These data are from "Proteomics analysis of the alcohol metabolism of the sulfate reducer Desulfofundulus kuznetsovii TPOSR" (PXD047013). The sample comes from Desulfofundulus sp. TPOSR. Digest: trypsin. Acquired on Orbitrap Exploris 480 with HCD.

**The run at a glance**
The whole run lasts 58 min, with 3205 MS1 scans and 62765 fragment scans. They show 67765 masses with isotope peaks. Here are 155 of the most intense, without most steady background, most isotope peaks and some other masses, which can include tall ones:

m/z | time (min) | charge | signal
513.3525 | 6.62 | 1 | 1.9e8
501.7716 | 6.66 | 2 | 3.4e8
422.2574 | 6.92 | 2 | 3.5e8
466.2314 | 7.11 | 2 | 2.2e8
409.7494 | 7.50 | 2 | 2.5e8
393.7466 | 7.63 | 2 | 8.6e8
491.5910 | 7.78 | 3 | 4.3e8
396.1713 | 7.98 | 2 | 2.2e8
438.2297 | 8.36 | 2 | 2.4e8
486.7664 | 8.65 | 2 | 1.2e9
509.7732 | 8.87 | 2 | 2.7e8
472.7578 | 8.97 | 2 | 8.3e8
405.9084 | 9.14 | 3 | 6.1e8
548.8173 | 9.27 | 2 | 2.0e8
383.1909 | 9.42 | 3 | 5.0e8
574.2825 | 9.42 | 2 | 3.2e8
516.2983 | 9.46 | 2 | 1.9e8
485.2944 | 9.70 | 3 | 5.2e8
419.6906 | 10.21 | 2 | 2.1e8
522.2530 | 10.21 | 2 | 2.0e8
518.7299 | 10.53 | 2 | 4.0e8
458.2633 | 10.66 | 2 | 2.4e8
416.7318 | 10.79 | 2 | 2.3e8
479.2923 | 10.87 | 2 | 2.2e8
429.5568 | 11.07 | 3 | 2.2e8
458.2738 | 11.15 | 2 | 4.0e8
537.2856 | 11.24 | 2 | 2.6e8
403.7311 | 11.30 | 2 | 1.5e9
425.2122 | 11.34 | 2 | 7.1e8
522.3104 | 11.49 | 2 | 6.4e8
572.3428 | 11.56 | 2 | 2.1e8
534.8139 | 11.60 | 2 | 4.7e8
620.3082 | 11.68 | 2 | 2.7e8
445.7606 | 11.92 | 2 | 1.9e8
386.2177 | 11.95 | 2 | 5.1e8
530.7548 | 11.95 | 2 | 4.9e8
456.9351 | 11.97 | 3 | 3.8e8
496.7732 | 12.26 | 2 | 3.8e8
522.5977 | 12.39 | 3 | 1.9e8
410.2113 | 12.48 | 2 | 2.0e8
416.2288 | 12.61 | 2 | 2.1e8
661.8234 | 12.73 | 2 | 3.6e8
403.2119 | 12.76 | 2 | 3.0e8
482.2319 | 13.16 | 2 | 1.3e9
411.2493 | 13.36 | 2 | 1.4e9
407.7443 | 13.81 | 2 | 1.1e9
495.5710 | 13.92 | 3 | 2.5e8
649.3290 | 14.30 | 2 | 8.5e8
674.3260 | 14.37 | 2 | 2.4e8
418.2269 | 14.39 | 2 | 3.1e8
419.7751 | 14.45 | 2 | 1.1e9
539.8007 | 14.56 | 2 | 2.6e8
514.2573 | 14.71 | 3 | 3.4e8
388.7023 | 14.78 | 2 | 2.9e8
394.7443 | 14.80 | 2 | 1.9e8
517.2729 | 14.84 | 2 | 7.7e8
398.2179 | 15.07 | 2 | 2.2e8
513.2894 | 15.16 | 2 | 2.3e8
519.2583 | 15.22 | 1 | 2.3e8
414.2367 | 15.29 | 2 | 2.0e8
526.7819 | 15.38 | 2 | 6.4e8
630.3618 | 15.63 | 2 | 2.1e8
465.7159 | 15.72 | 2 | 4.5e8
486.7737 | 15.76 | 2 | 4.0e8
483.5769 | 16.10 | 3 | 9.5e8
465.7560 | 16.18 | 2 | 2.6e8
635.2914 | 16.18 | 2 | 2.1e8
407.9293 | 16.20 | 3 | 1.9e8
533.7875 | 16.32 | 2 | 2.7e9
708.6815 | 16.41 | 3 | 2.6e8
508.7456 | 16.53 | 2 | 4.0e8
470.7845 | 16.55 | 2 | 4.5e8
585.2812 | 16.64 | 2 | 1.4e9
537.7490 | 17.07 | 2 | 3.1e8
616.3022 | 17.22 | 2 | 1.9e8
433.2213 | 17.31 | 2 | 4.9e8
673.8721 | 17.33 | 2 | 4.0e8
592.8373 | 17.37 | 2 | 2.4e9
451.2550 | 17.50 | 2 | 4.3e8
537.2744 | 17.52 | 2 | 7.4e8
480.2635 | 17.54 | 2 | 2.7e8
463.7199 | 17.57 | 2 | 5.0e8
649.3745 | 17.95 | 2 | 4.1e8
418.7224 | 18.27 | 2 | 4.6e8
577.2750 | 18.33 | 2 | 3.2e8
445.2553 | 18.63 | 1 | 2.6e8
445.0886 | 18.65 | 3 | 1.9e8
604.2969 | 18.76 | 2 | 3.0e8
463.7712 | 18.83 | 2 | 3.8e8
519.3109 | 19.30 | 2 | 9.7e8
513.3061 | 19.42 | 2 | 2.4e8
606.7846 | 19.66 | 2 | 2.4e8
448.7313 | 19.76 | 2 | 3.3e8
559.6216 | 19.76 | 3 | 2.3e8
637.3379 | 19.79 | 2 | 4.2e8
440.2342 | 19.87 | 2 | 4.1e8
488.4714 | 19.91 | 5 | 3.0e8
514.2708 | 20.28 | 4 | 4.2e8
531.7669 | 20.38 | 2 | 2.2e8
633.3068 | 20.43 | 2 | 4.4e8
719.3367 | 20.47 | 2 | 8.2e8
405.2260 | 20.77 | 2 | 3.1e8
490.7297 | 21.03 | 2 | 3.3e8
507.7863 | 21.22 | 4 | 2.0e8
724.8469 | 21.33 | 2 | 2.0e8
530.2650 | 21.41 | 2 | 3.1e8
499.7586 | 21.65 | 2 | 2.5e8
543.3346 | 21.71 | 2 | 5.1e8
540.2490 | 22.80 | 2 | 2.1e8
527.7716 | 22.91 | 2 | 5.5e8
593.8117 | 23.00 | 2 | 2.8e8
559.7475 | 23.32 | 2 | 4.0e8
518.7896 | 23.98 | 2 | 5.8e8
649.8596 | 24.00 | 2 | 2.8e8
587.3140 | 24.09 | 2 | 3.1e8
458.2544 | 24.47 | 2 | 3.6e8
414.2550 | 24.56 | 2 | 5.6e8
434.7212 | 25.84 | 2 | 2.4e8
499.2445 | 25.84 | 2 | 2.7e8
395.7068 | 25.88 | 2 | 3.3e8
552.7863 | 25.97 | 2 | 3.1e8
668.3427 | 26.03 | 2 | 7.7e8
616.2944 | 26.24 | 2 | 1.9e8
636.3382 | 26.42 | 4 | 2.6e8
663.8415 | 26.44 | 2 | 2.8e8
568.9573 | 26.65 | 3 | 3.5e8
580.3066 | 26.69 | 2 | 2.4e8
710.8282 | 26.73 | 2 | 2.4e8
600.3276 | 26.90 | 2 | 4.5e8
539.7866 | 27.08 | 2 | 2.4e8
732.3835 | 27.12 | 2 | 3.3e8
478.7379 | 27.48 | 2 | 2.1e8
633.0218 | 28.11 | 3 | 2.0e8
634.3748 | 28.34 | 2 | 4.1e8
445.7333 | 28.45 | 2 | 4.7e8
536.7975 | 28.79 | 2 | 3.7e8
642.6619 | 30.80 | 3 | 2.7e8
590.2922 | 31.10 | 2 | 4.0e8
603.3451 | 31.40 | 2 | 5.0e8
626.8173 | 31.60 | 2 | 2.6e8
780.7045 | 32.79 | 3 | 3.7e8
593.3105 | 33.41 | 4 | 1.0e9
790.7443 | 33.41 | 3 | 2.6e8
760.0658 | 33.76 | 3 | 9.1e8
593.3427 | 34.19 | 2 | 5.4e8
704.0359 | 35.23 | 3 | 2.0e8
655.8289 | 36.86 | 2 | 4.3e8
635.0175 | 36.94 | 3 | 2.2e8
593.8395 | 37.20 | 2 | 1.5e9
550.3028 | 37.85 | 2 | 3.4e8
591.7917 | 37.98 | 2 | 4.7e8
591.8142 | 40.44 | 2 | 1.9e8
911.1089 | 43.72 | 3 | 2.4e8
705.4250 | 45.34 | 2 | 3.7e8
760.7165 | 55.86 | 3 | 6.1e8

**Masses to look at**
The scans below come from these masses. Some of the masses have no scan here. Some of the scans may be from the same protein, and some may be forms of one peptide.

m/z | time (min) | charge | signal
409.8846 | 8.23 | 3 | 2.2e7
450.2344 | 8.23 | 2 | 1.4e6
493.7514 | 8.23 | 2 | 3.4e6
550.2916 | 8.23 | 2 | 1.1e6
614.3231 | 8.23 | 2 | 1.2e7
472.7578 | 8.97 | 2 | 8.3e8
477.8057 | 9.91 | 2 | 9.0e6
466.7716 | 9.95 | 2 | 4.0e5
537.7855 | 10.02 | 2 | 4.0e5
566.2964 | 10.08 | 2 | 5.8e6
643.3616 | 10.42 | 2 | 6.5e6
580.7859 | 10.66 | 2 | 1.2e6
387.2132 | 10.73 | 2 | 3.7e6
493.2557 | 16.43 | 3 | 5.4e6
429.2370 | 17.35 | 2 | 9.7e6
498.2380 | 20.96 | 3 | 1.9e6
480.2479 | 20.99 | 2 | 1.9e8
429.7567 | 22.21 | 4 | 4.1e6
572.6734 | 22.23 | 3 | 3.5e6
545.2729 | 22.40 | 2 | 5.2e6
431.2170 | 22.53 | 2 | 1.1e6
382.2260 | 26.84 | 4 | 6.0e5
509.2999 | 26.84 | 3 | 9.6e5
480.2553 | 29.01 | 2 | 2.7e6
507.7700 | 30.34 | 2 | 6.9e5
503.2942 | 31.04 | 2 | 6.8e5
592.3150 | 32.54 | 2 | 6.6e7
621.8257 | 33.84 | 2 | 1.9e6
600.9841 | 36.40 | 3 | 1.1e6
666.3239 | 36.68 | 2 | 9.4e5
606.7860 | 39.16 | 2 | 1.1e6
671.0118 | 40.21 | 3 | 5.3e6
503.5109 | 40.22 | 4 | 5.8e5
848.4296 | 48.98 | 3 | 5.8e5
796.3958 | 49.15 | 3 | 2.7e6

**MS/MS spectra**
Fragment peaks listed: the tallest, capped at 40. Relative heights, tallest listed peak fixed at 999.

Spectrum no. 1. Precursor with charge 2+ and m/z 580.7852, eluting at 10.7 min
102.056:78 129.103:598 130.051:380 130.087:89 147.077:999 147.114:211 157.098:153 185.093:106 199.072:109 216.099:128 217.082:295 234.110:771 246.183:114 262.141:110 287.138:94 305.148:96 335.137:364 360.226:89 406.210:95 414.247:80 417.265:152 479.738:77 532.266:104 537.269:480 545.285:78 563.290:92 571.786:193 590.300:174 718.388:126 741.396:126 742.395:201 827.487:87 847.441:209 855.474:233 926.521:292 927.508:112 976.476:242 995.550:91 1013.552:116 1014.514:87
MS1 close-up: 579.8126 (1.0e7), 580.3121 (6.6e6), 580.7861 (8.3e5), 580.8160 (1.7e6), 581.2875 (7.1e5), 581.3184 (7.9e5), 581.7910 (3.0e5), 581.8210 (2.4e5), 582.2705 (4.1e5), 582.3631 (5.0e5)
Rank 1: SPEEKAAWDK [99%]
Peak assignments: 102.056 is Imm-E, 129.103 is y1-H2O+, 130.087 is y1-NH3+, 147.114 is y1+, 157.098 is a2+, 185.093 is b2+, 262.141 is y2+, 287.138 is y5-NH3++, 479.738 is y8-H2O++, 537.269 is y9++, 571.786 is precursor-H2O++, 590.300 is y5+, 718.388 is y6+, 847.441 is y7+, 976.476 is y8+

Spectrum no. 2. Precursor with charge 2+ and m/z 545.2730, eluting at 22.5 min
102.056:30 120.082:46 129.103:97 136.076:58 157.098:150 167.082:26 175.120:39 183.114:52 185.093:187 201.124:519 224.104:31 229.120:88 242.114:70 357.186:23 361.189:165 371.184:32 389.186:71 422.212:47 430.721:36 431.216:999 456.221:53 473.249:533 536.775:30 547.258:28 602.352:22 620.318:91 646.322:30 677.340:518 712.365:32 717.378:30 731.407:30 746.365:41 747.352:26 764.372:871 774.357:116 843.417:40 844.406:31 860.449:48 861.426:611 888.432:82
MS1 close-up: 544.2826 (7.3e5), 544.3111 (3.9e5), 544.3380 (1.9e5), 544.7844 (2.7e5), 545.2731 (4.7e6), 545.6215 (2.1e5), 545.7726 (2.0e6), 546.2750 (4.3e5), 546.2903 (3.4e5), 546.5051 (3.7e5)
Rank 1: DLPSGFPNSR [99%]
Peak assignments: 120.082 is Imm-F, 157.098 is internal-PS-CO, 167.082 is internal-PS-H2O, 175.120 is y1+, 185.093 is internal-PS, 201.124 is a2+, 224.104 is internal-PSG-H2O, 229.120 is b2+, 242.114 is internal-PSG, 389.186 is internal-PSGF, 422.212 is y8-H2O++, 431.216 is y8++, 456.221 is y4-NH3+, 473.249 is y4+, 620.318 is y5+, 677.340 is y6+, 746.365 is y7-H2O+, 747.352 is y7-NH3+, 764.372 is y7+, 843.417 is y8-H2O+, 844.406 is y8-NH3+, 861.426 is y8+

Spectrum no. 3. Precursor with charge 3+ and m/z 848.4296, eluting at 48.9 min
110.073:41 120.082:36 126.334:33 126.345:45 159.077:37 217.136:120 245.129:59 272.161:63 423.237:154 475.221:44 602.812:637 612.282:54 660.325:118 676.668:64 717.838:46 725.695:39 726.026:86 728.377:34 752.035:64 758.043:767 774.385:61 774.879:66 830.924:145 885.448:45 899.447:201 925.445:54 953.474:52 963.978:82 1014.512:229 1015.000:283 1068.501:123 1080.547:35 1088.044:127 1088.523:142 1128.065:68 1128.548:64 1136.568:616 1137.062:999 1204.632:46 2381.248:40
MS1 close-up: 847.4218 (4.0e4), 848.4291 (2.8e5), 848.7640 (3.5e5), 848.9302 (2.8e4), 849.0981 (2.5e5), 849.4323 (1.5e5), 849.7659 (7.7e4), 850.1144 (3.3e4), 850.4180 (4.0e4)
Rank 1: TGIPFTEHLIDDYRLAYDTFR [99%]
Peak assignments: 110.073 is Imm-H, 120.082 is Imm-F, 159.077 is b2+, 217.136 is internal-PF-CO, 245.129 is internal-PF, 272.161 is b3+, 423.237 is y3+, 475.221 is internal-PFTE, 602.812 is y9++, 612.282 is internal-PFTEH, 660.325 is y10++, 717.838 is y11++, 728.377 is b7-H2O+, 758.043 is y18+++, 774.385 is y12++, 830.924 is y13++, 885.448 is y7+, 899.447 is y14++, 963.978 is y15++, 1014.512 is y16++, 1088.044 is y17++, 1128.065 is y18-NH3++, 1136.568 is y18++, 1137.062 is y18++ isotope, 1204.632 is y9+

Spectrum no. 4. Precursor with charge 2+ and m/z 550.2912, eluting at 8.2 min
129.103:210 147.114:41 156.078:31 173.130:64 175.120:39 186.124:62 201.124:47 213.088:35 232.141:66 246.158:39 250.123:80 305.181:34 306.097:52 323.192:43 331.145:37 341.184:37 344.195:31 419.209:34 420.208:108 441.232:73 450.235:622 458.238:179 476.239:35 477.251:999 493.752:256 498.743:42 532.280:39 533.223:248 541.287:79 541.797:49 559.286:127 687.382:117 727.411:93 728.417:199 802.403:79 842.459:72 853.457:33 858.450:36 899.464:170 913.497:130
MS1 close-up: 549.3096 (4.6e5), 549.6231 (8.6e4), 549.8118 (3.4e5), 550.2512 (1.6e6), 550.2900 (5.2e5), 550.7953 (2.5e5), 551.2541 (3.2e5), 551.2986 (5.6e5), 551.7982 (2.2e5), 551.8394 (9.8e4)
Rank 1: ISPDKTPEGR [90%]
Peak assignments: 173.130 is a2+, 175.120 is y1+, 201.124 is b2+, 213.088 is internal-PD, 232.141 is y2+, 341.184 is internal-PDK, 344.195 is y6++, 441.232 is y8-H2O++, 450.235 is y8++, 458.238 is y4+, 493.752 is y9++, 559.286 is y5+, 687.382 is y6+, 802.403 is y7+, 899.464 is y8+

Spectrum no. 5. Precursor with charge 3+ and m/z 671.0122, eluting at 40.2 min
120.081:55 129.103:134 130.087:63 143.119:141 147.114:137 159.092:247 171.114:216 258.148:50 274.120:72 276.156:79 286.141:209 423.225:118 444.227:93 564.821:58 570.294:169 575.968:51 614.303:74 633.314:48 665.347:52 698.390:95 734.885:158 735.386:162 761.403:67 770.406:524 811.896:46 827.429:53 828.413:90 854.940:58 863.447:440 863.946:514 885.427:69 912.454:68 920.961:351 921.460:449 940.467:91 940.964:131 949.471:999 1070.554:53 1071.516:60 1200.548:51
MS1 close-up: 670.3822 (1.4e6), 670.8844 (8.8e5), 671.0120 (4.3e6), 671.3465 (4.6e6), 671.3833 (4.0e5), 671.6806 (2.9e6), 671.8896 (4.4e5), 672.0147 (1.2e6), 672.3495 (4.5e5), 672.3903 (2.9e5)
Rank 1: LGDWAERIGWEKFFEK [99%]
Peak assignments: 120.081 is Imm-F, 129.103 is y1-H2O+, 130.087 is y1-NH3+, 143.119 is a2+, 147.114 is y1+, 159.092 is Imm-W, 171.114 is b2+, 258.148 is a3+, 276.156 is y2+, 286.141 is b3+, 423.225 is y3+, 444.227 is internal-WEK, 570.294 is y4+, 575.968 is y13+++, 633.314 is y15+++, 698.390 is y5+, 734.885 is y11++, 735.386 is y11++ isotope, 761.403 is y12-H2O++, 770.406 is y12++, 827.429 is y6+, 863.447 is y13++, 863.946 is y13++ isotope, 912.454 is y14-NH3++, 920.961 is y14++, 921.460 is y14++ isotope, 940.467 is y15-H2O++, 940.964 is y15-NH3++, 949.471 is y15++

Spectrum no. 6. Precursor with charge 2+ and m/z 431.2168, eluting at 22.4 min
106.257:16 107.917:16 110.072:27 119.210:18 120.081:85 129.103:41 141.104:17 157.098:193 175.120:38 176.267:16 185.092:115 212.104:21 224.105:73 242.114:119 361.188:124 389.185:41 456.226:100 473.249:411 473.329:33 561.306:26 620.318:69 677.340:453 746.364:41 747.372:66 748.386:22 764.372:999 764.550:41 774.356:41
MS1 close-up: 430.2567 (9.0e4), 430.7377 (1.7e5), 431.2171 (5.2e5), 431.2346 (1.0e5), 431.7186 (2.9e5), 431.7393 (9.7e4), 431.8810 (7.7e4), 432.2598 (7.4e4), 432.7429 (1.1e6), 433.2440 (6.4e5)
Relative to scan 2, the neutral mass is about 228.11 Da lighter. Recurring here: that scan's y1+, y4+, y5+, y6+ and y7+.
Rank 1: PSGFPNSR [99%]
Peak assignments: 120.081 is Imm-F, 157.098 is a2+, 175.120 is y1+, 185.092 is b2+, 212.104 is internal-PN, 224.105 is b3-H2O+, 242.114 is b3+, 361.188 is a4+, 389.185 is b4+, 456.226 is y4-NH3+, 473.249 is y4+, 620.318 is y5+, 677.340 is y6+, 746.364 is y7-H2O+, 764.372 is y7+

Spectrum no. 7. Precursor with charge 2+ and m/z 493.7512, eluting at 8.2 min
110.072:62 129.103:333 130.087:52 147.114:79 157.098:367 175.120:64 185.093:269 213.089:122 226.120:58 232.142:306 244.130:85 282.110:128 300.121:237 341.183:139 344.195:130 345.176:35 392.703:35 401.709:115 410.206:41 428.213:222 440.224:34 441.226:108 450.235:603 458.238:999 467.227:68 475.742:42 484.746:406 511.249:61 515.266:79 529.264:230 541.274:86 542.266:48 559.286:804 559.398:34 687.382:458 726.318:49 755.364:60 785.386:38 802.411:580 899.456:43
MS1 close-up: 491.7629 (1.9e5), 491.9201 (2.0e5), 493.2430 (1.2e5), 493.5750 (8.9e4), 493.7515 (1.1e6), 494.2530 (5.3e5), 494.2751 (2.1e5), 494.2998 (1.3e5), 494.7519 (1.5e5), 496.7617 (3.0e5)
Compared with scan 4, this peptide measures about 113.08 Da lighter. The two peak together, so the shorter may have broken off the longer in the ion source. The peaks in common include scan 4's y2+, y4+, y5+, y6+, y6++, y7+, y8+ and y8++.
Rank 1: SPDKTPEGR [99%]
Peak assignments: 157.098 is a2+, 175.120 is y1+, 185.093 is b2+, 213.089 is internal-PD, 232.142 is y2+, 244.130 is internal-DK, 282.110 is b3-H2O+, 300.121 is b3+, 341.183 is internal-PDK, 344.195 is y6++, 345.176 is internal-DKT, 392.703 is y7-H2O++, 401.709 is y7++, 410.206 is b4-H2O+, 428.213 is b4+, 440.224 is y4-H2O+, 441.226 is y8-H2O++, 450.235 is y8++, 458.238 is y4+, 484.746 is precursor-H2O++, 511.249 is b5-H2O+, 529.264 is b5+, 541.274 is y5-H2O+, 559.286 is y5+, 687.382 is y6+, 755.364 is b7+, 785.386 is y7-NH3+, 802.411 is y7+, 899.456 is y8+

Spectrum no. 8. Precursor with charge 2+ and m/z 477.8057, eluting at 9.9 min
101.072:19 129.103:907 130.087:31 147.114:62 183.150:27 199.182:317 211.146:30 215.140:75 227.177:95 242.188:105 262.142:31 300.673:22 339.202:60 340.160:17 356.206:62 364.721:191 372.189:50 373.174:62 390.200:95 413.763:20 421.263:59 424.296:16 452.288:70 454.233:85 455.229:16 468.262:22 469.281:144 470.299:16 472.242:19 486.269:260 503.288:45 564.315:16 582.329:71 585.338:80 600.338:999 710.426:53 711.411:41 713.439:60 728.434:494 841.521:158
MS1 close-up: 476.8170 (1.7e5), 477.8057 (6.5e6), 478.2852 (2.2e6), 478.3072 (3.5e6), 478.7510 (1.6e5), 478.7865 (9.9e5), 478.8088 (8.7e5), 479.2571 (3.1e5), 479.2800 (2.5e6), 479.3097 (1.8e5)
Rank 1: ILKPIQDK [99%]
Peak assignments: 101.072 is Imm-Q, 129.103 is y1-H2O+, 130.087 is y1-NH3+, 147.114 is y1+, 183.150 is internal-PI-CO, 199.182 is a2+, 211.146 is internal-PI, 227.177 is b2+, 242.188 is internal-LK, 262.142 is y2+, 300.673 is y5++, 339.202 is internal-PIQ, 356.206 is y6-NH3++, 364.721 is y6++, 372.189 is y3-H2O+, 373.174 is y3-NH3+, 390.200 is y3+, 421.263 is y7++, 454.233 is internal-PIQD, 503.288 is y4+, 582.329 is y5-H2O+, 600.338 is y5+, 710.426 is y6-H2O+, 711.411 is y6-NH3+, 728.434 is y6+, 841.521 is y7+

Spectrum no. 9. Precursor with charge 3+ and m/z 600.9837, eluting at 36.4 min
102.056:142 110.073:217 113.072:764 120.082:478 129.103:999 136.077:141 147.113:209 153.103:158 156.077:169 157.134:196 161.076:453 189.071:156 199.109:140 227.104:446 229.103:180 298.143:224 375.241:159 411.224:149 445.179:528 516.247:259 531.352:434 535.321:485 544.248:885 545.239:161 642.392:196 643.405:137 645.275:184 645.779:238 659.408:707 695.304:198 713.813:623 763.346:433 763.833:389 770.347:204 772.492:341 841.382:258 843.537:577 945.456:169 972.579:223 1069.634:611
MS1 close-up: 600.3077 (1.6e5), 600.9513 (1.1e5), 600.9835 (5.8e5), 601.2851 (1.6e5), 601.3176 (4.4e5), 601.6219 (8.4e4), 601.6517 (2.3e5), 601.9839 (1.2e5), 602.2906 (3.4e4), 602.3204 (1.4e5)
Rank 1: GMPMSEVPEALQTGIIK [99%]
Peak assignments: 102.056 is Imm-E, 129.103 is y1-H2O+, 147.113 is y1+, 161.076 is a2+, 189.071 is b2+, 298.143 is internal-PEA, 411.224 is internal-PEAL, 445.179 is internal-PMSE, 531.352 is y5+, 535.321 is y10++, 544.248 is internal-PMSEV, 642.392 is y6-NH3+, 659.408 is y6+, 772.492 is y7+, 843.537 is y8+, 972.579 is y9+, 1069.634 is y10+

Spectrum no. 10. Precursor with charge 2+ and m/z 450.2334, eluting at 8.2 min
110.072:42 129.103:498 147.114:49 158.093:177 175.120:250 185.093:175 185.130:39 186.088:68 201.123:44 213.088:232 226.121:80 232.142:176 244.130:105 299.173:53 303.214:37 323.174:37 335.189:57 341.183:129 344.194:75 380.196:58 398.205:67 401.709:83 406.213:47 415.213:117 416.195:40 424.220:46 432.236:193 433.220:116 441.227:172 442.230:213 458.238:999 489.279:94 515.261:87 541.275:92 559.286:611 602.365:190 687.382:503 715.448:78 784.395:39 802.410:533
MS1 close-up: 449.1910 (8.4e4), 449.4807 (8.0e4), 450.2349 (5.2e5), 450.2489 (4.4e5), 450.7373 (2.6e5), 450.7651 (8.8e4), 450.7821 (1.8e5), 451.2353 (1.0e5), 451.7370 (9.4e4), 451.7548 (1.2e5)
Compared with scan 7, the neutral mass is about 87.04 Da lighter. The two peak together, so the shorter may have broken off the longer in the ion source. Recurring here: scan 7's y1+, y2+, y4+, y5+, y6+, y6++, y7+ and y7++. Shifted by that mass: scan 7's b3+ to 213.088 (b2+ here), b4+ to 341.183 (b3+ here), b5+ to 442.230 (b4+ here).
Rank 1: PDKTPEGR [99%]
Peak assignments: 158.093 is y1-NH3+, 175.120 is y1+, 185.093 is a2+, 213.088 is b2+, 232.142 is y2+, 244.130 is internal-DK, 323.174 is b3-H2O+, 335.189 is y6-H2O++, 341.183 is b3+, 344.194 is y6++, 401.709 is y7++, 424.220 is b4-H2O+, 441.227 is precursor-H2O++, 442.230 is b4+, 458.238 is y4+, 541.275 is y5-H2O+, 559.286 is y5+, 687.382 is y6+, 784.395 is y7-H2O+, 802.410 is y7+

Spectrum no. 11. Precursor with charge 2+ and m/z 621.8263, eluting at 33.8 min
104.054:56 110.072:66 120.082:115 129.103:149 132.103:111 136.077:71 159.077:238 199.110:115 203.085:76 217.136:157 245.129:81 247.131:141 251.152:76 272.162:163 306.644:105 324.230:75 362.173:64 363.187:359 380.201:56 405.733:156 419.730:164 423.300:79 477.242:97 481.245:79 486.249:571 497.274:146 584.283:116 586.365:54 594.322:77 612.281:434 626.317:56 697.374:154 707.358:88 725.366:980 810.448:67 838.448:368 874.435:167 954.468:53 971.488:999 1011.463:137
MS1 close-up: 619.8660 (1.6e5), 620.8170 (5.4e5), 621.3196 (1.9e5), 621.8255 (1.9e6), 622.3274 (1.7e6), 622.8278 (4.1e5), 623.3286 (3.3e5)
Compared with scan 3, this peptide measures about 1300.63 Da lighter. Shared peaks include scan 3's b2+ and b3+. Moved by the same mass, divided by the ion's charge: that scan's y18++ to 486.249 (y8++ here).
Rank 1: TGIPFTEHLID [99%]
Peak assignments: 110.072 is Imm-H, 120.082 is Imm-F, 159.077 is b2+, 247.131 is y2+, 272.162 is b3+, 477.242 is y8-H2O++, 481.245 is internal-TEHL, 486.249 is y8++, 497.274 is y4+, 612.281 is internal-PFTEH, 626.317 is y5+, 725.366 is internal-PFTEHL, 874.435 is y7+, 971.488 is y8+

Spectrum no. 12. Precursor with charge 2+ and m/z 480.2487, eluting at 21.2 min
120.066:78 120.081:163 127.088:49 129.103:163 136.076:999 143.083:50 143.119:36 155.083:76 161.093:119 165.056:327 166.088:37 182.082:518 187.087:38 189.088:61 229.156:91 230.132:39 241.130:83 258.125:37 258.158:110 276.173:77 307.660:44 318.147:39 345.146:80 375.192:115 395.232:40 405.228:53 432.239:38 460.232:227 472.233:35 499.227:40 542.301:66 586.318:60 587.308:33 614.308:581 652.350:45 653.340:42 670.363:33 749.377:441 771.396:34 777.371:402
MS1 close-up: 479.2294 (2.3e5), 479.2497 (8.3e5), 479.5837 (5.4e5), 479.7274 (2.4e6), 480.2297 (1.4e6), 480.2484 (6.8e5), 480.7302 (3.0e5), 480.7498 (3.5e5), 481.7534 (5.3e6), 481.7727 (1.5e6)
Rank 1: TSTQFKFT [90%]
Peak assignments: 120.066 is y1+, 120.081 is Imm-F, 161.093 is a2+, 189.088 is b2+, 395.232 is y3+, 542.301 is y4+, 652.350 is y5-H2O+, 653.340 is y5-NH3+, 670.363 is y5+

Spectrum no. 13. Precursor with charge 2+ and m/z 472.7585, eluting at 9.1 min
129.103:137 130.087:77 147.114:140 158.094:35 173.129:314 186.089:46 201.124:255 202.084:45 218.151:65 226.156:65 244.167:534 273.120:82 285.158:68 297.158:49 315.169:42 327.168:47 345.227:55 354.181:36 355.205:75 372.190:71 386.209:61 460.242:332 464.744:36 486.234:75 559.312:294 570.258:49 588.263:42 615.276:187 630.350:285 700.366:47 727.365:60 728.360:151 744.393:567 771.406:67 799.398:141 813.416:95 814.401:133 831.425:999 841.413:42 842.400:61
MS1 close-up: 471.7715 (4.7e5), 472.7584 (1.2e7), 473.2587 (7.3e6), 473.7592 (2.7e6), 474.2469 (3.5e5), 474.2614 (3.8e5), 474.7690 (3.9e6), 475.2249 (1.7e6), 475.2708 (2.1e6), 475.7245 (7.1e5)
Rank 1: ISNAVSEPK [99%]
Peak assignments: 129.103 is y1-H2O+, 130.087 is y1-NH3+, 147.114 is y1+, 158.094 is internal-NA-CO, 173.129 is a2+, 186.089 is internal-NA, 201.124 is b2+, 202.084 is internal-SN, 226.156 is y2-H2O+, 244.167 is y2+, 273.120 is internal-SNA, 285.158 is internal-NAV, 297.158 is b3-H2O+, 315.169 is b3+, 372.190 is internal-SNAV, 386.209 is b4+, 460.242 is y4+, 559.312 is y5+, 630.350 is y6+, 727.365 is y7-NH3+, 744.393 is y7+, 813.416 is y8-H2O+, 814.401 is y8-NH3+, 831.425 is y8+

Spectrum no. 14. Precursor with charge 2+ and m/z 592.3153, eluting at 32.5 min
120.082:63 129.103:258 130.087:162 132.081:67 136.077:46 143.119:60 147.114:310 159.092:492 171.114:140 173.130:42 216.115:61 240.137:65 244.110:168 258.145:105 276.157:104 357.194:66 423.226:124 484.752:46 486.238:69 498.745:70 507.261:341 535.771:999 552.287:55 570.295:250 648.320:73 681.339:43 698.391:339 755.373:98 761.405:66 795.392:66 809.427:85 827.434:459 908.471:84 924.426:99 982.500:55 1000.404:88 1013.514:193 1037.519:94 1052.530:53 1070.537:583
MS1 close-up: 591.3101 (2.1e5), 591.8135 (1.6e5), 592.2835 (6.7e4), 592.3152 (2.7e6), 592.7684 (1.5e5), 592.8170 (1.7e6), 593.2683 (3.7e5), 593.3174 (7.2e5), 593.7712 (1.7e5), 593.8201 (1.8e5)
Compared with scan 5, this peptide measures about 827.40 Da lighter. The peaks in common include scan 5's b2+, y1+, y2+, y3+, y4+, y5+ and y6+. Shifted by that mass, divided by the ion's charge: scan 5's y14++ to 507.261 (y7++ here), y15++ to 535.771 (y8++ here).
Rank 1: IGWEKFFEK [99%]
Peak assignments: 120.082 is Imm-F, 129.103 is y1-H2O+, 130.087 is y1-NH3+, 143.119 is a2+, 147.114 is y1+, 159.092 is Imm-W, 171.114 is b2+, 216.115 is internal-GW-CO, 244.110 is internal-GW, 258.145 is y2-H2O+, 276.157 is y2+, 357.194 is b3+, 423.226 is y3+, 486.238 is b4+, 498.745 is y7-NH3++, 507.261 is y7++, 535.771 is y8++, 552.287 is y4-H2O+, 570.295 is y4+, 698.391 is y5+, 761.405 is b6+, 809.427 is y6-H2O+, 827.434 is y6+, 908.471 is b7+, 1013.514 is y7+, 1037.519 is b8+, 1052.530 is y8-H2O+, 1070.537 is y8+

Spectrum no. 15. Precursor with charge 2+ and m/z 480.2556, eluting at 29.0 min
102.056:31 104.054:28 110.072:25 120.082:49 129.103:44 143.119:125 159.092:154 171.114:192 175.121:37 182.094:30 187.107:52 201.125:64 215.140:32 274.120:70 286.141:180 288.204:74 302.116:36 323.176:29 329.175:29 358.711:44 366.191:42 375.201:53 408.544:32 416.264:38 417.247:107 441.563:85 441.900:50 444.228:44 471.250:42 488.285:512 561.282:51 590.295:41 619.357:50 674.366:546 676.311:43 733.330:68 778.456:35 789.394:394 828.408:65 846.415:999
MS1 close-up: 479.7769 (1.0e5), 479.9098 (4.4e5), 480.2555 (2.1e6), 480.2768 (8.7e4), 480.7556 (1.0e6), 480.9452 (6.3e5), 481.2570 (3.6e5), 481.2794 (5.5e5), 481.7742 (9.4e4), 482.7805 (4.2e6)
Rank 1: LGDWAERI [99%]
Peak assignments: 102.056 is Imm-E, 143.119 is a2+, 159.092 is Imm-W, 171.114 is b2+, 274.120 is internal-DW-CO, 286.141 is b3+, 288.204 is y2+, 302.116 is internal-DW, 329.175 is y5-NH3++, 417.247 is y3+, 471.250 is precursor-H2O++, 488.285 is y4+, 674.366 is y5+, 789.394 is y6+, 828.408 is b7+, 846.415 is y7+

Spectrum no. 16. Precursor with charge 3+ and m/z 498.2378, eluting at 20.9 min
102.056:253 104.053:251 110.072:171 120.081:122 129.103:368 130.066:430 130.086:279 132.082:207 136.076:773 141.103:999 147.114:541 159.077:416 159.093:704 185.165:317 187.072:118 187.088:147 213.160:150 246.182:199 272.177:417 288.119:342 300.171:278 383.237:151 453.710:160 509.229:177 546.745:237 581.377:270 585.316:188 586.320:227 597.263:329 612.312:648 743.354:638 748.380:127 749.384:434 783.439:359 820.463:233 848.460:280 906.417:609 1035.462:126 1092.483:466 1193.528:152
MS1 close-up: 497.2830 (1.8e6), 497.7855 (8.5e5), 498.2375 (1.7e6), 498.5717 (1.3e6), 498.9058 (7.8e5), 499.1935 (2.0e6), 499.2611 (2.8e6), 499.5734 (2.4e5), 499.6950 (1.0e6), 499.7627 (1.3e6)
Rank 1: IWTGEYMDNHVK [99%]
Peak assignments: 102.056 is Imm-E, 104.053 is Imm-M, 110.072 is Imm-H, 129.103 is y1-H2O+, 130.086 is y1-NH3+, 136.076 is Imm-Y, 147.114 is y1+, 159.077 is internal-TG, 159.093 is Imm-W, 187.072 is internal-GE, 246.182 is y2+, 272.177 is a2+, 288.119 is internal-TGE, 300.171 is b2+, 453.710 is y7++, 509.229 is y8-H2O++, 546.745 is y9++, 597.263 is y10++, 612.312 is y5+, 743.354 is y6+, 906.417 is y7+, 1035.462 is y8+, 1092.483 is y9+, 1193.528 is y10+

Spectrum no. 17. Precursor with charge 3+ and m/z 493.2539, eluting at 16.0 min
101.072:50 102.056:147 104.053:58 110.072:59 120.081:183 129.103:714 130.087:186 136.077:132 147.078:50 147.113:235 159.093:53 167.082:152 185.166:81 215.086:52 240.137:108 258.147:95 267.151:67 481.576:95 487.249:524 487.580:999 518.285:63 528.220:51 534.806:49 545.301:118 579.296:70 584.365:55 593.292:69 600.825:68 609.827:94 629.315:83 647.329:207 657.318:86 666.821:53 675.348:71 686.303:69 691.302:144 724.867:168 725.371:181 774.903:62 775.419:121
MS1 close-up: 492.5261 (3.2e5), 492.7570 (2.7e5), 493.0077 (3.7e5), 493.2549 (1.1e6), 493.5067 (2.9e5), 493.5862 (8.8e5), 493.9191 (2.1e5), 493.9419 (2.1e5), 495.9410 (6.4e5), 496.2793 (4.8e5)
Rank 1: QMEKWKEELEK [99%]
Peak assignments: 101.072 is a1+, 102.056 is Imm-E, 104.053 is Imm-M, 129.103 is y1-H2O+, 130.087 is y1-NH3+, 147.113 is y1+, 159.093 is Imm-W, 258.147 is y2-H2O+, 487.249 is precursor-H2O+++, 487.580 is precursor-NH3+++, 518.285 is y4+, 545.301 is y8++, 593.292 is b9-NH3++, 600.825 is y9-H2O++, 609.827 is y9++, 629.315 is y5-H2O+, 647.329 is y5+, 657.318 is b10-H2O++, 675.348 is y10++, 686.303 is b5-NH3+, 775.419 is y6+

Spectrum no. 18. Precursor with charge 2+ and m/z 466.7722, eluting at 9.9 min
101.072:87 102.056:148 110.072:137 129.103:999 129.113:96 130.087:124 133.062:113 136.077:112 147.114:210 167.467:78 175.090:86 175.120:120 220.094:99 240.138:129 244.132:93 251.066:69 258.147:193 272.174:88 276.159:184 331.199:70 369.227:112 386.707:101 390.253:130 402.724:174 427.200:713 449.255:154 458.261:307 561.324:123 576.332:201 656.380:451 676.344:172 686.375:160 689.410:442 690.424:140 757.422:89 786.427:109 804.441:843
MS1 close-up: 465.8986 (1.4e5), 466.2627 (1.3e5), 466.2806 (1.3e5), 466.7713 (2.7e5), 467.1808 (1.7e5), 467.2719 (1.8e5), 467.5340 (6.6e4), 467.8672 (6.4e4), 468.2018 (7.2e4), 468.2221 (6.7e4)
Rank 1: KDLWSRK [95%]
Peak assignments: 129.103 is y1-H2O+, 129.113 is Imm-R, 130.087 is y1-NH3+, 147.114 is y1+, 244.132 is b2+, 390.253 is y3+, 402.724 is y6++, 458.261 is precursor-NH3++, 576.332 is y4+, 689.410 is y5+, 786.427 is b6+, 804.441 is y6+

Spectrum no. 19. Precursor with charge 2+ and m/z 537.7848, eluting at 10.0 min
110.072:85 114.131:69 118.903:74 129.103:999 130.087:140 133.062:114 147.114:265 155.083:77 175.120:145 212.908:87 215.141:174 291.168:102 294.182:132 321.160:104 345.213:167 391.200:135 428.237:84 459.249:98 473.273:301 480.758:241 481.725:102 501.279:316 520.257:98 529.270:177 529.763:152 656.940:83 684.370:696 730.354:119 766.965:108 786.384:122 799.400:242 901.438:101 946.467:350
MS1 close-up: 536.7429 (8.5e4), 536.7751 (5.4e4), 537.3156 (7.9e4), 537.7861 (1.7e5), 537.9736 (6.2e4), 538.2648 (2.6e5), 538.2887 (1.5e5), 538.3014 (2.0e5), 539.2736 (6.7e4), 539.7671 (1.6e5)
Rank 1: KFDPQNPTK [99%]
Peak assignments: 129.103 is y1-H2O+, 130.087 is y1-NH3+, 147.114 is y1+, 345.213 is y3+, 391.200 is b3+, 529.270 is precursor-NH3++, 684.370 is y6+, 730.354 is b6+, 799.400 is y7+, 946.467 is y8+

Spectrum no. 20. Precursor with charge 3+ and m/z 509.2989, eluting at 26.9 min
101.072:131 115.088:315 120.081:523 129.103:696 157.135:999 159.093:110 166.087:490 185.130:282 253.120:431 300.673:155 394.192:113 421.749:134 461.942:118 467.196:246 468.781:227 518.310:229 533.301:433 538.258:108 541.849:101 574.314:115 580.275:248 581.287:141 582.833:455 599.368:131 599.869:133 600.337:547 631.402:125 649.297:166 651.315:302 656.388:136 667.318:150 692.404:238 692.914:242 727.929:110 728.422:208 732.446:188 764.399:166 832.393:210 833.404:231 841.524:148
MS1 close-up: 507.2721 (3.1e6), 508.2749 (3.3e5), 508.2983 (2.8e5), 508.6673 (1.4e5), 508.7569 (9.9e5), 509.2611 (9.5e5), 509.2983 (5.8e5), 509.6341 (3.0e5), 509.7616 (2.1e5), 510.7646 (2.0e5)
Compared with scan 8, the neutral mass is about 571.28 Da heavier. The peaks in common include scan 8's y5+, y5++, y6+ and y7+.
Rank 1: AAWDKILKPIQDK [95%]
Peak assignments: 101.072 is Imm-Q, 115.088 is a2+, 129.103 is y1-H2O+, 159.093 is Imm-W, 300.673 is y5++, 461.942 is y11+++, 541.849 is y9++, 599.368 is y10++, 599.869 is y10++ isotope, 600.337 is y5+, 692.404 is y11++, 727.929 is y12++, 728.422 is y6+, 841.524 is y7+

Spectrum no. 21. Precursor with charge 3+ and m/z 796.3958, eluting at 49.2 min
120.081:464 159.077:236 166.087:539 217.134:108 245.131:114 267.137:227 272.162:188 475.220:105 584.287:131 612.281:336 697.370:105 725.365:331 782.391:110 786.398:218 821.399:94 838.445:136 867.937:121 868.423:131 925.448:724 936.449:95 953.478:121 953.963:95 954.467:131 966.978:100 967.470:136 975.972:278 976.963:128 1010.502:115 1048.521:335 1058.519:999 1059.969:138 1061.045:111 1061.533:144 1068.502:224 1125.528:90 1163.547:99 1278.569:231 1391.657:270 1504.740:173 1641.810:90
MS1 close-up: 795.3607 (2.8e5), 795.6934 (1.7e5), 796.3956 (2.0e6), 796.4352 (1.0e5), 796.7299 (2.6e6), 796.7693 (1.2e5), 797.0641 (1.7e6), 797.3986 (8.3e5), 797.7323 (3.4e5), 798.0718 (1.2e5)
Relative to scan 3, the neutral mass is about 156.10 Da lighter. The peaks in common include that scan's b2+ and b3+. Moved by the same mass, divided by the ion's charge: that scan's y3+ to 267.137 (y2+ here), y9+ to 1048.521 (y8+ here), y14++ to 821.399 (y13++ here), y16++ to 936.449 (y15++ here), y18++ to 1058.519 (y17++ here).
Rank 1: TGIPFTEHLIDDYRLAYDTF [99%]
Peak assignments: 120.081 is Imm-F, 159.077 is b2+, 166.087 is y1+, 217.134 is internal-PF-CO, 245.131 is internal-PF, 267.137 is y2+, 272.162 is b3+, 475.220 is internal-PFTE, 612.281 is internal-PFTEH, 725.365 is internal-PFTEHL, 821.399 is y13++, 868.423 is y7-NH3+, 936.449 is y15++, 1048.521 is y8+, 1058.519 is y17++, 1163.547 is y9+, 1278.569 is y10+, 1391.657 is y11+, 1504.740 is y12+, 1641.810 is y13+

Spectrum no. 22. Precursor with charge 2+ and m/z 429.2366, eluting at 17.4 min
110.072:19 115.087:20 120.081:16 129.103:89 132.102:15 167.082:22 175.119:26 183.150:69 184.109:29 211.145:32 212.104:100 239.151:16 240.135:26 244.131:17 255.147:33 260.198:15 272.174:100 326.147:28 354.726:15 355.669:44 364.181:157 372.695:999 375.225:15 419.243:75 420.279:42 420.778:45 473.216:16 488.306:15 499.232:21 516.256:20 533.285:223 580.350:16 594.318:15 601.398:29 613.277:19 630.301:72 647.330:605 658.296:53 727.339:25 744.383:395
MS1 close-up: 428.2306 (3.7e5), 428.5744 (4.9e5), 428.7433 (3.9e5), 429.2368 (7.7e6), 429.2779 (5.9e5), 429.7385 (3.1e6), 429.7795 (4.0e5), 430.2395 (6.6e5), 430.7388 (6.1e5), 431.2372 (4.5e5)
Rank 1: LPNNFPR [99%]
Peak assignments: 120.081 is Imm-F, 175.119 is y1+, 183.150 is a2+, 184.109 is internal-PN-CO, 211.145 is b2+, 212.104 is internal-PN, 255.147 is y2-NH3+, 272.174 is y2+, 326.147 is internal-PNN, 364.181 is y6-NH3++, 372.695 is y6++, 419.243 is y3+, 473.216 is internal-PNNF, 516.256 is y4-NH3+, 533.285 is y4+, 630.301 is y5-NH3+, 647.330 is y5+, 744.383 is y6+

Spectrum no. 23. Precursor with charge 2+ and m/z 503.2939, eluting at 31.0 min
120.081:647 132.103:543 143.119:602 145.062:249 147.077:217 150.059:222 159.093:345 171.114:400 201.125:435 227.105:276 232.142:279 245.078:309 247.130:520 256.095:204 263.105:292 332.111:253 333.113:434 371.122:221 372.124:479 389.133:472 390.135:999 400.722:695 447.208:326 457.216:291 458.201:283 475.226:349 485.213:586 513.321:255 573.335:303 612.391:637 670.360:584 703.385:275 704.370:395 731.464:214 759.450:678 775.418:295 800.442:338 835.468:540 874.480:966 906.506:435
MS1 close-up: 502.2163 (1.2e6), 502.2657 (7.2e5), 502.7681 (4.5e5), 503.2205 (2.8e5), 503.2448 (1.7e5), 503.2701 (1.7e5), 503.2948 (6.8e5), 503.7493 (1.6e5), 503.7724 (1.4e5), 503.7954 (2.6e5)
Rank 1: VASRVVFDL [99%]
Peak assignments: 120.081 is Imm-F, 132.103 is y1+, 143.119 is a2+, 171.114 is b2+, 247.130 is y2+, 513.321 is b5+, 612.391 is b6+, 731.464 is a7+, 759.450 is b7+, 835.468 is y7+, 874.480 is b8+, 906.506 is y8+

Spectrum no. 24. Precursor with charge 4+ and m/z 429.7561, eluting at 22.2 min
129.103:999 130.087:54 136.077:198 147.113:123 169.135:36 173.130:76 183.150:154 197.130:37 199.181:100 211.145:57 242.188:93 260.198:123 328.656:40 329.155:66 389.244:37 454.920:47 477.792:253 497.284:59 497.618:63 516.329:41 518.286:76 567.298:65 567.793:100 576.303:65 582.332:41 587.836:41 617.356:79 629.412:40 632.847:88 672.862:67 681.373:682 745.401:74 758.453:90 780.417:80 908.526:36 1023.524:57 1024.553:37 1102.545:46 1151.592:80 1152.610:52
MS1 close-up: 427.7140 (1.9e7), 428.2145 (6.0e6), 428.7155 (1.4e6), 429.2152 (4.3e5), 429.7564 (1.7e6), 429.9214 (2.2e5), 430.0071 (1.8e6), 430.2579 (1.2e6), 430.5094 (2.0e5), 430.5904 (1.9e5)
Compared with scan 8, this peptide measures about 761.40 Da heavier. Shared peaks include scan 8's y1+. Shifted by that mass, divided by the ion's charge: scan 8's y3+ to 1151.592 (y9+ here), y5++ to 681.373 (y11++ here).
Rank 1: ILKPIQDKYVEELK [99%]
Peak assignments: 129.103 is y1-H2O+, 130.087 is y1-NH3+, 136.077 is Imm-Y, 147.113 is y1+, 169.135 is b3-H2O++, 183.150 is internal-PI-CO, 199.181 is a2+, 211.145 is internal-PI, 242.188 is y2-H2O+, 260.198 is y2+, 389.244 is y3+, 497.284 is y12+++, 497.618 is y12+++ isotope, 518.286 is y4+, 567.298 is y9-H2O++, 567.793 is y9-NH3++, 576.303 is y9++, 617.356 is y5+, 632.847 is y10++, 672.862 is y11-NH3++, 681.373 is y11++, 780.417 is y6+, 908.526 is y7+, 1151.592 is y9+

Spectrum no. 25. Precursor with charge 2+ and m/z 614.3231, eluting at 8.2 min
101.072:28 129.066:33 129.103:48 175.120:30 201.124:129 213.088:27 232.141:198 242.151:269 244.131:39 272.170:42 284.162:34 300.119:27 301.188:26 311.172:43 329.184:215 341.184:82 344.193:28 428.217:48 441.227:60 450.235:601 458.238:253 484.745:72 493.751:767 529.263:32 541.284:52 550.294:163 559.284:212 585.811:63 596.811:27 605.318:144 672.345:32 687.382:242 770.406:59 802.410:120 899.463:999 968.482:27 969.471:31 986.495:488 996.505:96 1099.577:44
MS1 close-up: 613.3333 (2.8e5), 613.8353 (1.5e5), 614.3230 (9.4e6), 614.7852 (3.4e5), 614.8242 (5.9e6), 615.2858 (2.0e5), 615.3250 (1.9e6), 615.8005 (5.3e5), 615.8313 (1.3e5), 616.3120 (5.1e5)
Against scan 4, this peptide measures about 128.06 Da heavier. The two peak together, so the shorter may have broken off the longer in the ion source. The peaks in common include that scan's y4+, y5+, y6+, y6++, y7+, y8+, y8++ and y9++. Shifted by that mass: scan 4's b2+ to 329.184 (b4+ here).
Rank 1: GAISPDKTPEGR [99%]
Peak assignments: 101.072 is a2+, 129.066 is b2+, 175.120 is y1+, 201.124 is internal-IS, 213.088 is internal-PD, 232.141 is y2+, 242.151 is b3+, 244.131 is internal-DK, 300.119 is internal-SPD, 301.188 is a4+, 311.172 is b4-H2O+, 329.184 is b4+, 341.184 is internal-PDK, 344.193 is y6++, 428.217 is internal-SPDK, 441.227 is y8-H2O++, 450.235 is y8++, 458.238 is y4+, 484.745 is y9-H2O++, 493.751 is y9++, 550.294 is y10++, 559.284 is y5+, 585.811 is y11++, 605.318 is precursor-H2O++, 687.382 is y6+, 770.406 is b8+, 802.410 is y7+, 899.463 is y8+, 968.482 is y9-H2O+, 969.471 is y9-NH3+, 986.495 is y9+, 996.505 is b10+, 1099.577 is y10+

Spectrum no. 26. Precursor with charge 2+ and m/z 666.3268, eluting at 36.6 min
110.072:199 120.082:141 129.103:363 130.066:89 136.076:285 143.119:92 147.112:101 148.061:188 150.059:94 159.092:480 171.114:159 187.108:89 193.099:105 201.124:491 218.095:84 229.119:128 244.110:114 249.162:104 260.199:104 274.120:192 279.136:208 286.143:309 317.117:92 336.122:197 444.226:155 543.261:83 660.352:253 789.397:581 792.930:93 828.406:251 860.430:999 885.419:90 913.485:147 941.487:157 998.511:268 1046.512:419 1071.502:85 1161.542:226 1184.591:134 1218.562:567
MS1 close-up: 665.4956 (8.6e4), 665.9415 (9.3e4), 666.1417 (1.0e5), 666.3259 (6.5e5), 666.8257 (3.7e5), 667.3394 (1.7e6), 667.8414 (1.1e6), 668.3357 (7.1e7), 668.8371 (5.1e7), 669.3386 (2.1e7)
Relative to scan 15, this peptide measures about 372.14 Da heavier. Recurring here: that scan's b2+, b3+ and b7+. Moved by the same mass: scan 15's y2+ to 660.352 (y5+ here), y3+ to 789.397 (y6+ here), y4+ to 860.430 (y7+ here), y5+ to 1046.512 (y8+ here), y6+ to 1161.542 (y9+ here).
Rank 1: LGDWAERIGWE [99%]
Peak assignments: 143.119 is a2+, 148.061 is y1+, 159.092 is Imm-W, 171.114 is b2+, 244.110 is internal-GW, 286.143 is b3+, 543.261 is b5+, 660.352 is y5+, 789.397 is y6+, 828.406 is b7+, 860.430 is y7+, 941.487 is b8+, 998.511 is b9+, 1046.512 is y8+, 1161.542 is y9+, 1184.591 is b10+, 1218.562 is y10+

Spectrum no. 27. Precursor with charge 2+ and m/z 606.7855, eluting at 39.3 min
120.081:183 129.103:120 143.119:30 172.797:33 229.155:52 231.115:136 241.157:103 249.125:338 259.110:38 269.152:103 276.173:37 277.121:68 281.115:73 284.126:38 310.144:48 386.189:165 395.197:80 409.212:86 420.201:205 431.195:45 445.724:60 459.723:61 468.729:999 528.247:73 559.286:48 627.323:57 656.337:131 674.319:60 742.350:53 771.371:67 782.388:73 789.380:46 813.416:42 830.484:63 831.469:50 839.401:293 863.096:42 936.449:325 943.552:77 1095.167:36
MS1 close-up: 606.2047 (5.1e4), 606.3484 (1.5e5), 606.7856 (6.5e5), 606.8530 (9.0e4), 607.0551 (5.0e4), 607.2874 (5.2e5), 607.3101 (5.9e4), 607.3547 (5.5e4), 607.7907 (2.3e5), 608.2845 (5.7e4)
Rank 1: EFPPDAFKDF [99%]
Peak assignments: 120.081 is Imm-F, 249.125 is a2+, 259.110 is b2-H2O+, 276.173 is internal-FK, 277.121 is b2+, 281.115 is y2+, 284.126 is internal-PDA, 310.144 is internal-PPD, 409.212 is y3+, 420.201 is y7++, 431.195 is internal-PDAF, 459.723 is y8-H2O++, 468.729 is y8++, 528.247 is internal-PPDAF, 627.323 is y5+, 674.319 is internal-PDAFKD, 742.350 is y6+, 839.401 is y7+, 936.449 is y8+

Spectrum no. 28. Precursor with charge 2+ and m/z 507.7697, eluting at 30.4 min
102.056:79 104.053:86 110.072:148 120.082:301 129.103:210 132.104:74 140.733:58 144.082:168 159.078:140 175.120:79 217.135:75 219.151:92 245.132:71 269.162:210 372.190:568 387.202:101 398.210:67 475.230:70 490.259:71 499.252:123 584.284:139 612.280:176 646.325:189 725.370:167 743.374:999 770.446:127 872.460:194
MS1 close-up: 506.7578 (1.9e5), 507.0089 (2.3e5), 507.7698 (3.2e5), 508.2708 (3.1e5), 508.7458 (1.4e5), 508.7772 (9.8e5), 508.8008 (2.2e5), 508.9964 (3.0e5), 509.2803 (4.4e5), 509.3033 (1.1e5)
Relative to scan 11, this peptide measures about 228.11 Da lighter. The peaks in common include that scan's b2+. Moved by the same mass, divided by the ion's charge: that scan's y4+ to 269.162 (y2+ here), y5+ to 398.210 (y3+ here), y7+ to 646.325 (y5+ here), y8+ to 743.374 (y6+ here), y8++ to 372.190 (y6++ here).
Rank 1: TGIPFTEHL [99%]
Peak assignments: 102.056 is Imm-E, 110.072 is Imm-H, 120.082 is Imm-F, 132.104 is y1+, 159.078 is b2+, 217.135 is internal-PF-CO, 245.132 is internal-PF, 269.162 is y2+, 372.190 is y6++, 398.210 is y3+, 499.252 is y4+, 612.280 is internal-PFTEH, 646.325 is y5+, 725.370 is y6-H2O+, 743.374 is y6+

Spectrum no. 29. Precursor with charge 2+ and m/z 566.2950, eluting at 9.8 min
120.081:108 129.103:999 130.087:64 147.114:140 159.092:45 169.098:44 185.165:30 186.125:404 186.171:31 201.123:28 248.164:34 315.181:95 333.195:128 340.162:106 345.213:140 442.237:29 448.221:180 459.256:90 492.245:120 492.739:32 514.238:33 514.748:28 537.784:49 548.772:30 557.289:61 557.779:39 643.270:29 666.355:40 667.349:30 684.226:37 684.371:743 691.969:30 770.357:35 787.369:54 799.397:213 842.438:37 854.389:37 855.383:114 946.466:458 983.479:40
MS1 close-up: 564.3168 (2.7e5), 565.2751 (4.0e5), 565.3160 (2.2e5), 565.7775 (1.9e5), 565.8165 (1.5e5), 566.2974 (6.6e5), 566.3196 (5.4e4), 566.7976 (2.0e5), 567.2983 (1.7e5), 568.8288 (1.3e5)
Compared with scan 19, this peptide measures about 57.02 Da heavier. Recurring here: that scan's y1+, y3+, y6+, y7+ and y8+. Moved by the same mass: scan 19's b3+ to 448.221 (b4+ here), b6+ to 787.369 (b7+ here).
Rank 1: GKFDPQNPTK [99%]
Peak assignments: 120.081 is Imm-F, 129.103 is y1-H2O+, 130.087 is y1-NH3+, 147.114 is y1+, 169.098 is b2-NH3+, 186.125 is b2+, 248.164 is y2+, 315.181 is b3-H2O+, 333.195 is b3+, 340.162 is internal-PQN, 345.213 is y3+, 442.237 is y4-NH3+, 448.221 is b4+, 459.256 is y4+, 537.784 is y9++, 557.289 is precursor-H2O++, 557.779 is precursor-NH3++, 666.355 is y6-H2O+, 667.349 is y6-NH3+, 684.371 is y6+, 770.357 is b7-NH3+, 787.369 is b7+, 799.397 is y7+, 946.466 is y8+

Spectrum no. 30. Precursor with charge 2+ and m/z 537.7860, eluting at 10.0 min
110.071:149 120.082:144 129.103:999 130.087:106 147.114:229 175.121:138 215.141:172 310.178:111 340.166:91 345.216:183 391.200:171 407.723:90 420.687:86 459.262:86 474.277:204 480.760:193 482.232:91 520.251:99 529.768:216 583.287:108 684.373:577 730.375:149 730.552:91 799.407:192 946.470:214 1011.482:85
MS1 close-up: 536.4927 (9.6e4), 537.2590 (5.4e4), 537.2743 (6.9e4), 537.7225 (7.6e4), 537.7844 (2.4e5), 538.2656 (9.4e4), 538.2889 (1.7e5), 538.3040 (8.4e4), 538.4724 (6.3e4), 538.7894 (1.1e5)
The same precursor as scan 19 and at about the same time. Shared peaks include that scan's b3+, y1+, y3+, y6+, y7+ and y8+.
Rank 1: KFDPQNPTK [99%]
Peak assignments: 120.082 is Imm-F, 129.103 is y1-H2O+, 130.087 is y1-NH3+, 147.114 is y1+, 340.166 is internal-PQN, 345.216 is y3+, 391.200 is b3+, 459.262 is y4+, 684.373 is y6+, 799.407 is y7+, 946.470 is y8+

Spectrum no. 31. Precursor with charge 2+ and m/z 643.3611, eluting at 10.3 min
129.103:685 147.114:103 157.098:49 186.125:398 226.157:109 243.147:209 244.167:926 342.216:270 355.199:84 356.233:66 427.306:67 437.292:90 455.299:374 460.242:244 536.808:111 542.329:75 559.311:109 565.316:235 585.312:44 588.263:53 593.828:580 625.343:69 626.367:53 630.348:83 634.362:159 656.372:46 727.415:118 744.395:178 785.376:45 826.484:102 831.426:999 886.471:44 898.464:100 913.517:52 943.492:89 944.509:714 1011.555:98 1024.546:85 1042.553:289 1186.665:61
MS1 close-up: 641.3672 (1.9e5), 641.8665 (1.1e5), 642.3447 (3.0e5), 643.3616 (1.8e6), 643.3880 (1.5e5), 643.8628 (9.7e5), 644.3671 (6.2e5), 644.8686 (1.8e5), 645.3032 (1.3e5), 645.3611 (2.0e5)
Relative to scan 13, this peptide measures about 341.21 Da heavier. Recurring here: that scan's y1+, y2+, y4+, y5+, y6+, y7+ and y8+. Moved by the same mass: that scan's b2+ to 542.329 (b6+ here), b3+ to 656.372 (b7+ here), b4+ to 727.415 (b8+ here).
Rank 1: VGGKISNAVSEPK [99%]
Peak assignments: 129.103 is a2+, 147.114 is y1+, 157.098 is b2+, 186.125 is a3+, 226.157 is y2-H2O+, 243.147 is internal-GGK, 244.167 is y2+, 342.216 is b4+, 355.199 is y3-H2O+, 356.233 is internal-GGKI, 427.306 is a5+, 437.292 is b5-H2O+, 455.299 is b5+, 460.242 is y4+, 536.808 is y10++, 542.329 is b6+, 559.311 is y5+, 565.316 is y11++, 585.312 is y12-NH3++, 593.828 is y12++, 630.348 is y6+, 634.362 is precursor-H2O++, 656.372 is b7+, 727.415 is b8+, 744.395 is y7+, 826.484 is b9+, 831.426 is y8+, 913.517 is b10+, 944.509 is y9+, 1024.546 is b11-H2O+, 1042.553 is b11+

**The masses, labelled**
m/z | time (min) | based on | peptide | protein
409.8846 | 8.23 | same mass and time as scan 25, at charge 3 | GAISPDKTPEGR | Dissimilatory sulfite reductase beta subunit (A0A1M6DA33)
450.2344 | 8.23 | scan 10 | PDKTPEGR | Dissimilatory sulfite reductase beta subunit (A0A1M6DA33)
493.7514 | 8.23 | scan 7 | SPDKTPEGR | Dissimilatory sulfite reductase beta subunit (A0A1M6DA33)
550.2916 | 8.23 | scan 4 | ISPDKTPEGR | Dissimilatory sulfite reductase beta subunit (A0A1M6DA33)
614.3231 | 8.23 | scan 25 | GAISPDKTPEGR | Dissimilatory sulfite reductase beta subunit (A0A1M6DA33)
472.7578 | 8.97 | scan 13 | ISNAVSEPK | Dissimilatory sulfite reductase beta subunit (A0A1M6DA33)
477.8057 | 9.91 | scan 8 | ILKPIQDK | TRAP-type C4-dicarboxylate transport system, substrate-binding protein (A0A1M6APT6)
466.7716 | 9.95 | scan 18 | KDLWSRK | Dissimilatory sulfite reductase beta subunit (A0A1M6DA33)
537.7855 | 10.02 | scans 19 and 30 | KFDPQNPTK | a variant or close relative of Dissimilatory sulfite reductase beta subunit (A0A1M6DA33)
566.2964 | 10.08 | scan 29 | GKFDPQNPTK | a variant or close relative of Dissimilatory sulfite reductase beta subunit (A0A1M6DA33)
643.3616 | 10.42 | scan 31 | VGGKISNAVSEPK | Dissimilatory sulfite reductase beta subunit (A0A1M6DA33)
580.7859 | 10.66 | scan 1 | SPEEKAAWDK | TRAP-type C4-dicarboxylate transport system, substrate-binding protein (A0A1M6APT6)
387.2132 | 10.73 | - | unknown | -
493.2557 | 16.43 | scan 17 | QMEKWKEELEK | TRAP-type C4-dicarboxylate transport system, substrate-binding protein (A0A1M6APT6)
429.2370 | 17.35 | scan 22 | LPNNFPR | Dissimilatory sulfite reductase beta subunit (A0A1M6DA33)
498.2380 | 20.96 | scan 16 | IWTGEYMDNHVK | TRAP-type C4-dicarboxylate transport system, substrate-binding protein (A0A1M6APT6)
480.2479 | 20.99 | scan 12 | TSTQFKFT | Dissimilatory sulfite reductase beta subunit (A0A1M6DA33)
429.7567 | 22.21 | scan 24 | ILKPIQDKYVEELK | TRAP-type C4-dicarboxylate transport system, substrate-binding protein (A0A1M6APT6)
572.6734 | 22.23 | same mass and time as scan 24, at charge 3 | ILKPIQDKYVEELK | TRAP-type C4-dicarboxylate transport system, substrate-binding protein (A0A1M6APT6)
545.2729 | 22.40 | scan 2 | DLPSGFPNSR | TRAP-type C4-dicarboxylate transport system, substrate-binding protein (A0A1M6APT6)
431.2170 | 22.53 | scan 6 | PSGFPNSR | TRAP-type C4-dicarboxylate transport system, substrate-binding protein (A0A1M6APT6)
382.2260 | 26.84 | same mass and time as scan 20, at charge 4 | AAWDKILKPIQDK | TRAP-type C4-dicarboxylate transport system, substrate-binding protein (A0A1M6APT6)
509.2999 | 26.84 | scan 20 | AAWDKILKPIQDK | TRAP-type C4-dicarboxylate transport system, substrate-binding protein (A0A1M6APT6)
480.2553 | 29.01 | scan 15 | LGDWAERI | Dissimilatory sulfite reductase beta subunit (A0A1M6DA33)
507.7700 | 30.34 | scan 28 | TGIPFTEHL | Dissimilatory sulfite reductase beta subunit (A0A1M6DA33)
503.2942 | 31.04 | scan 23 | VASRVVFDL | TRAP-type C4-dicarboxylate transport system, substrate-binding protein (A0A1M6APT6)
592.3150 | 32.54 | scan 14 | IGWEKFFEK | Dissimilatory sulfite reductase beta subunit (A0A1M6DA33)
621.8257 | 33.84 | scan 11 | TGIPFTEHLID | Dissimilatory sulfite reductase beta subunit (A0A1M6DA33)
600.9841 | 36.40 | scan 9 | GMPMSEVPEALQTGIIK | TRAP-type C4-dicarboxylate transport system, substrate-binding protein (A0A1M6APT6)
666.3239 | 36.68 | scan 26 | LGDWAERIGWE | Dissimilatory sulfite reductase beta subunit (A0A1M6DA33)
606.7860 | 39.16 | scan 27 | EFPPDAFKDF | TRAP-type C4-dicarboxylate transport system, substrate-binding protein (A0A1M6APT6)
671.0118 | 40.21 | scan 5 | LGDWAERIGWEKFFEK | Dissimilatory sulfite reductase beta subunit (A0A1M6DA33)
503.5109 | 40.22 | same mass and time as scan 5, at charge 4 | LGDWAERIGWEKFFEK | Dissimilatory sulfite reductase beta subunit (A0A1M6DA33)
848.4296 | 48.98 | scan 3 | TGIPFTEHLIDDYRLAYDTFR | Dissimilatory sulfite reductase beta subunit (A0A1M6DA33)
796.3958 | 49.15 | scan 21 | TGIPFTEHLIDDYRLAYDTF | Dissimilatory sulfite reductase beta subunit (A0A1M6DA33)

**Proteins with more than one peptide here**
- Scans 1, 2, 6, 8, 9, 16, 17, 20, 23, 24 and 27: 11 peptides of TRAP-type C4-dicarboxylate transport system, substrate-binding protein (SAMN02745219_00230, A0A1M6APT6, Desulfofundulus thermosubterraneus). These scans cover residues 60-70, 122-140, 143-152, 201-217, 277-288 and 306-329 of its 352 residues.
- Scans 3, 4, 5, 7, 10, 11, 12, 13, 14, 15, 18, 19, 21, 22, 25, 26, 28, 29, 30 and 31: 19 peptides of Dissimilatory sulfite reductase beta subunit (SAMN02745219_00873, A0A1M6DA33, Desulfofundulus thermosubterraneus) or of its close relatives.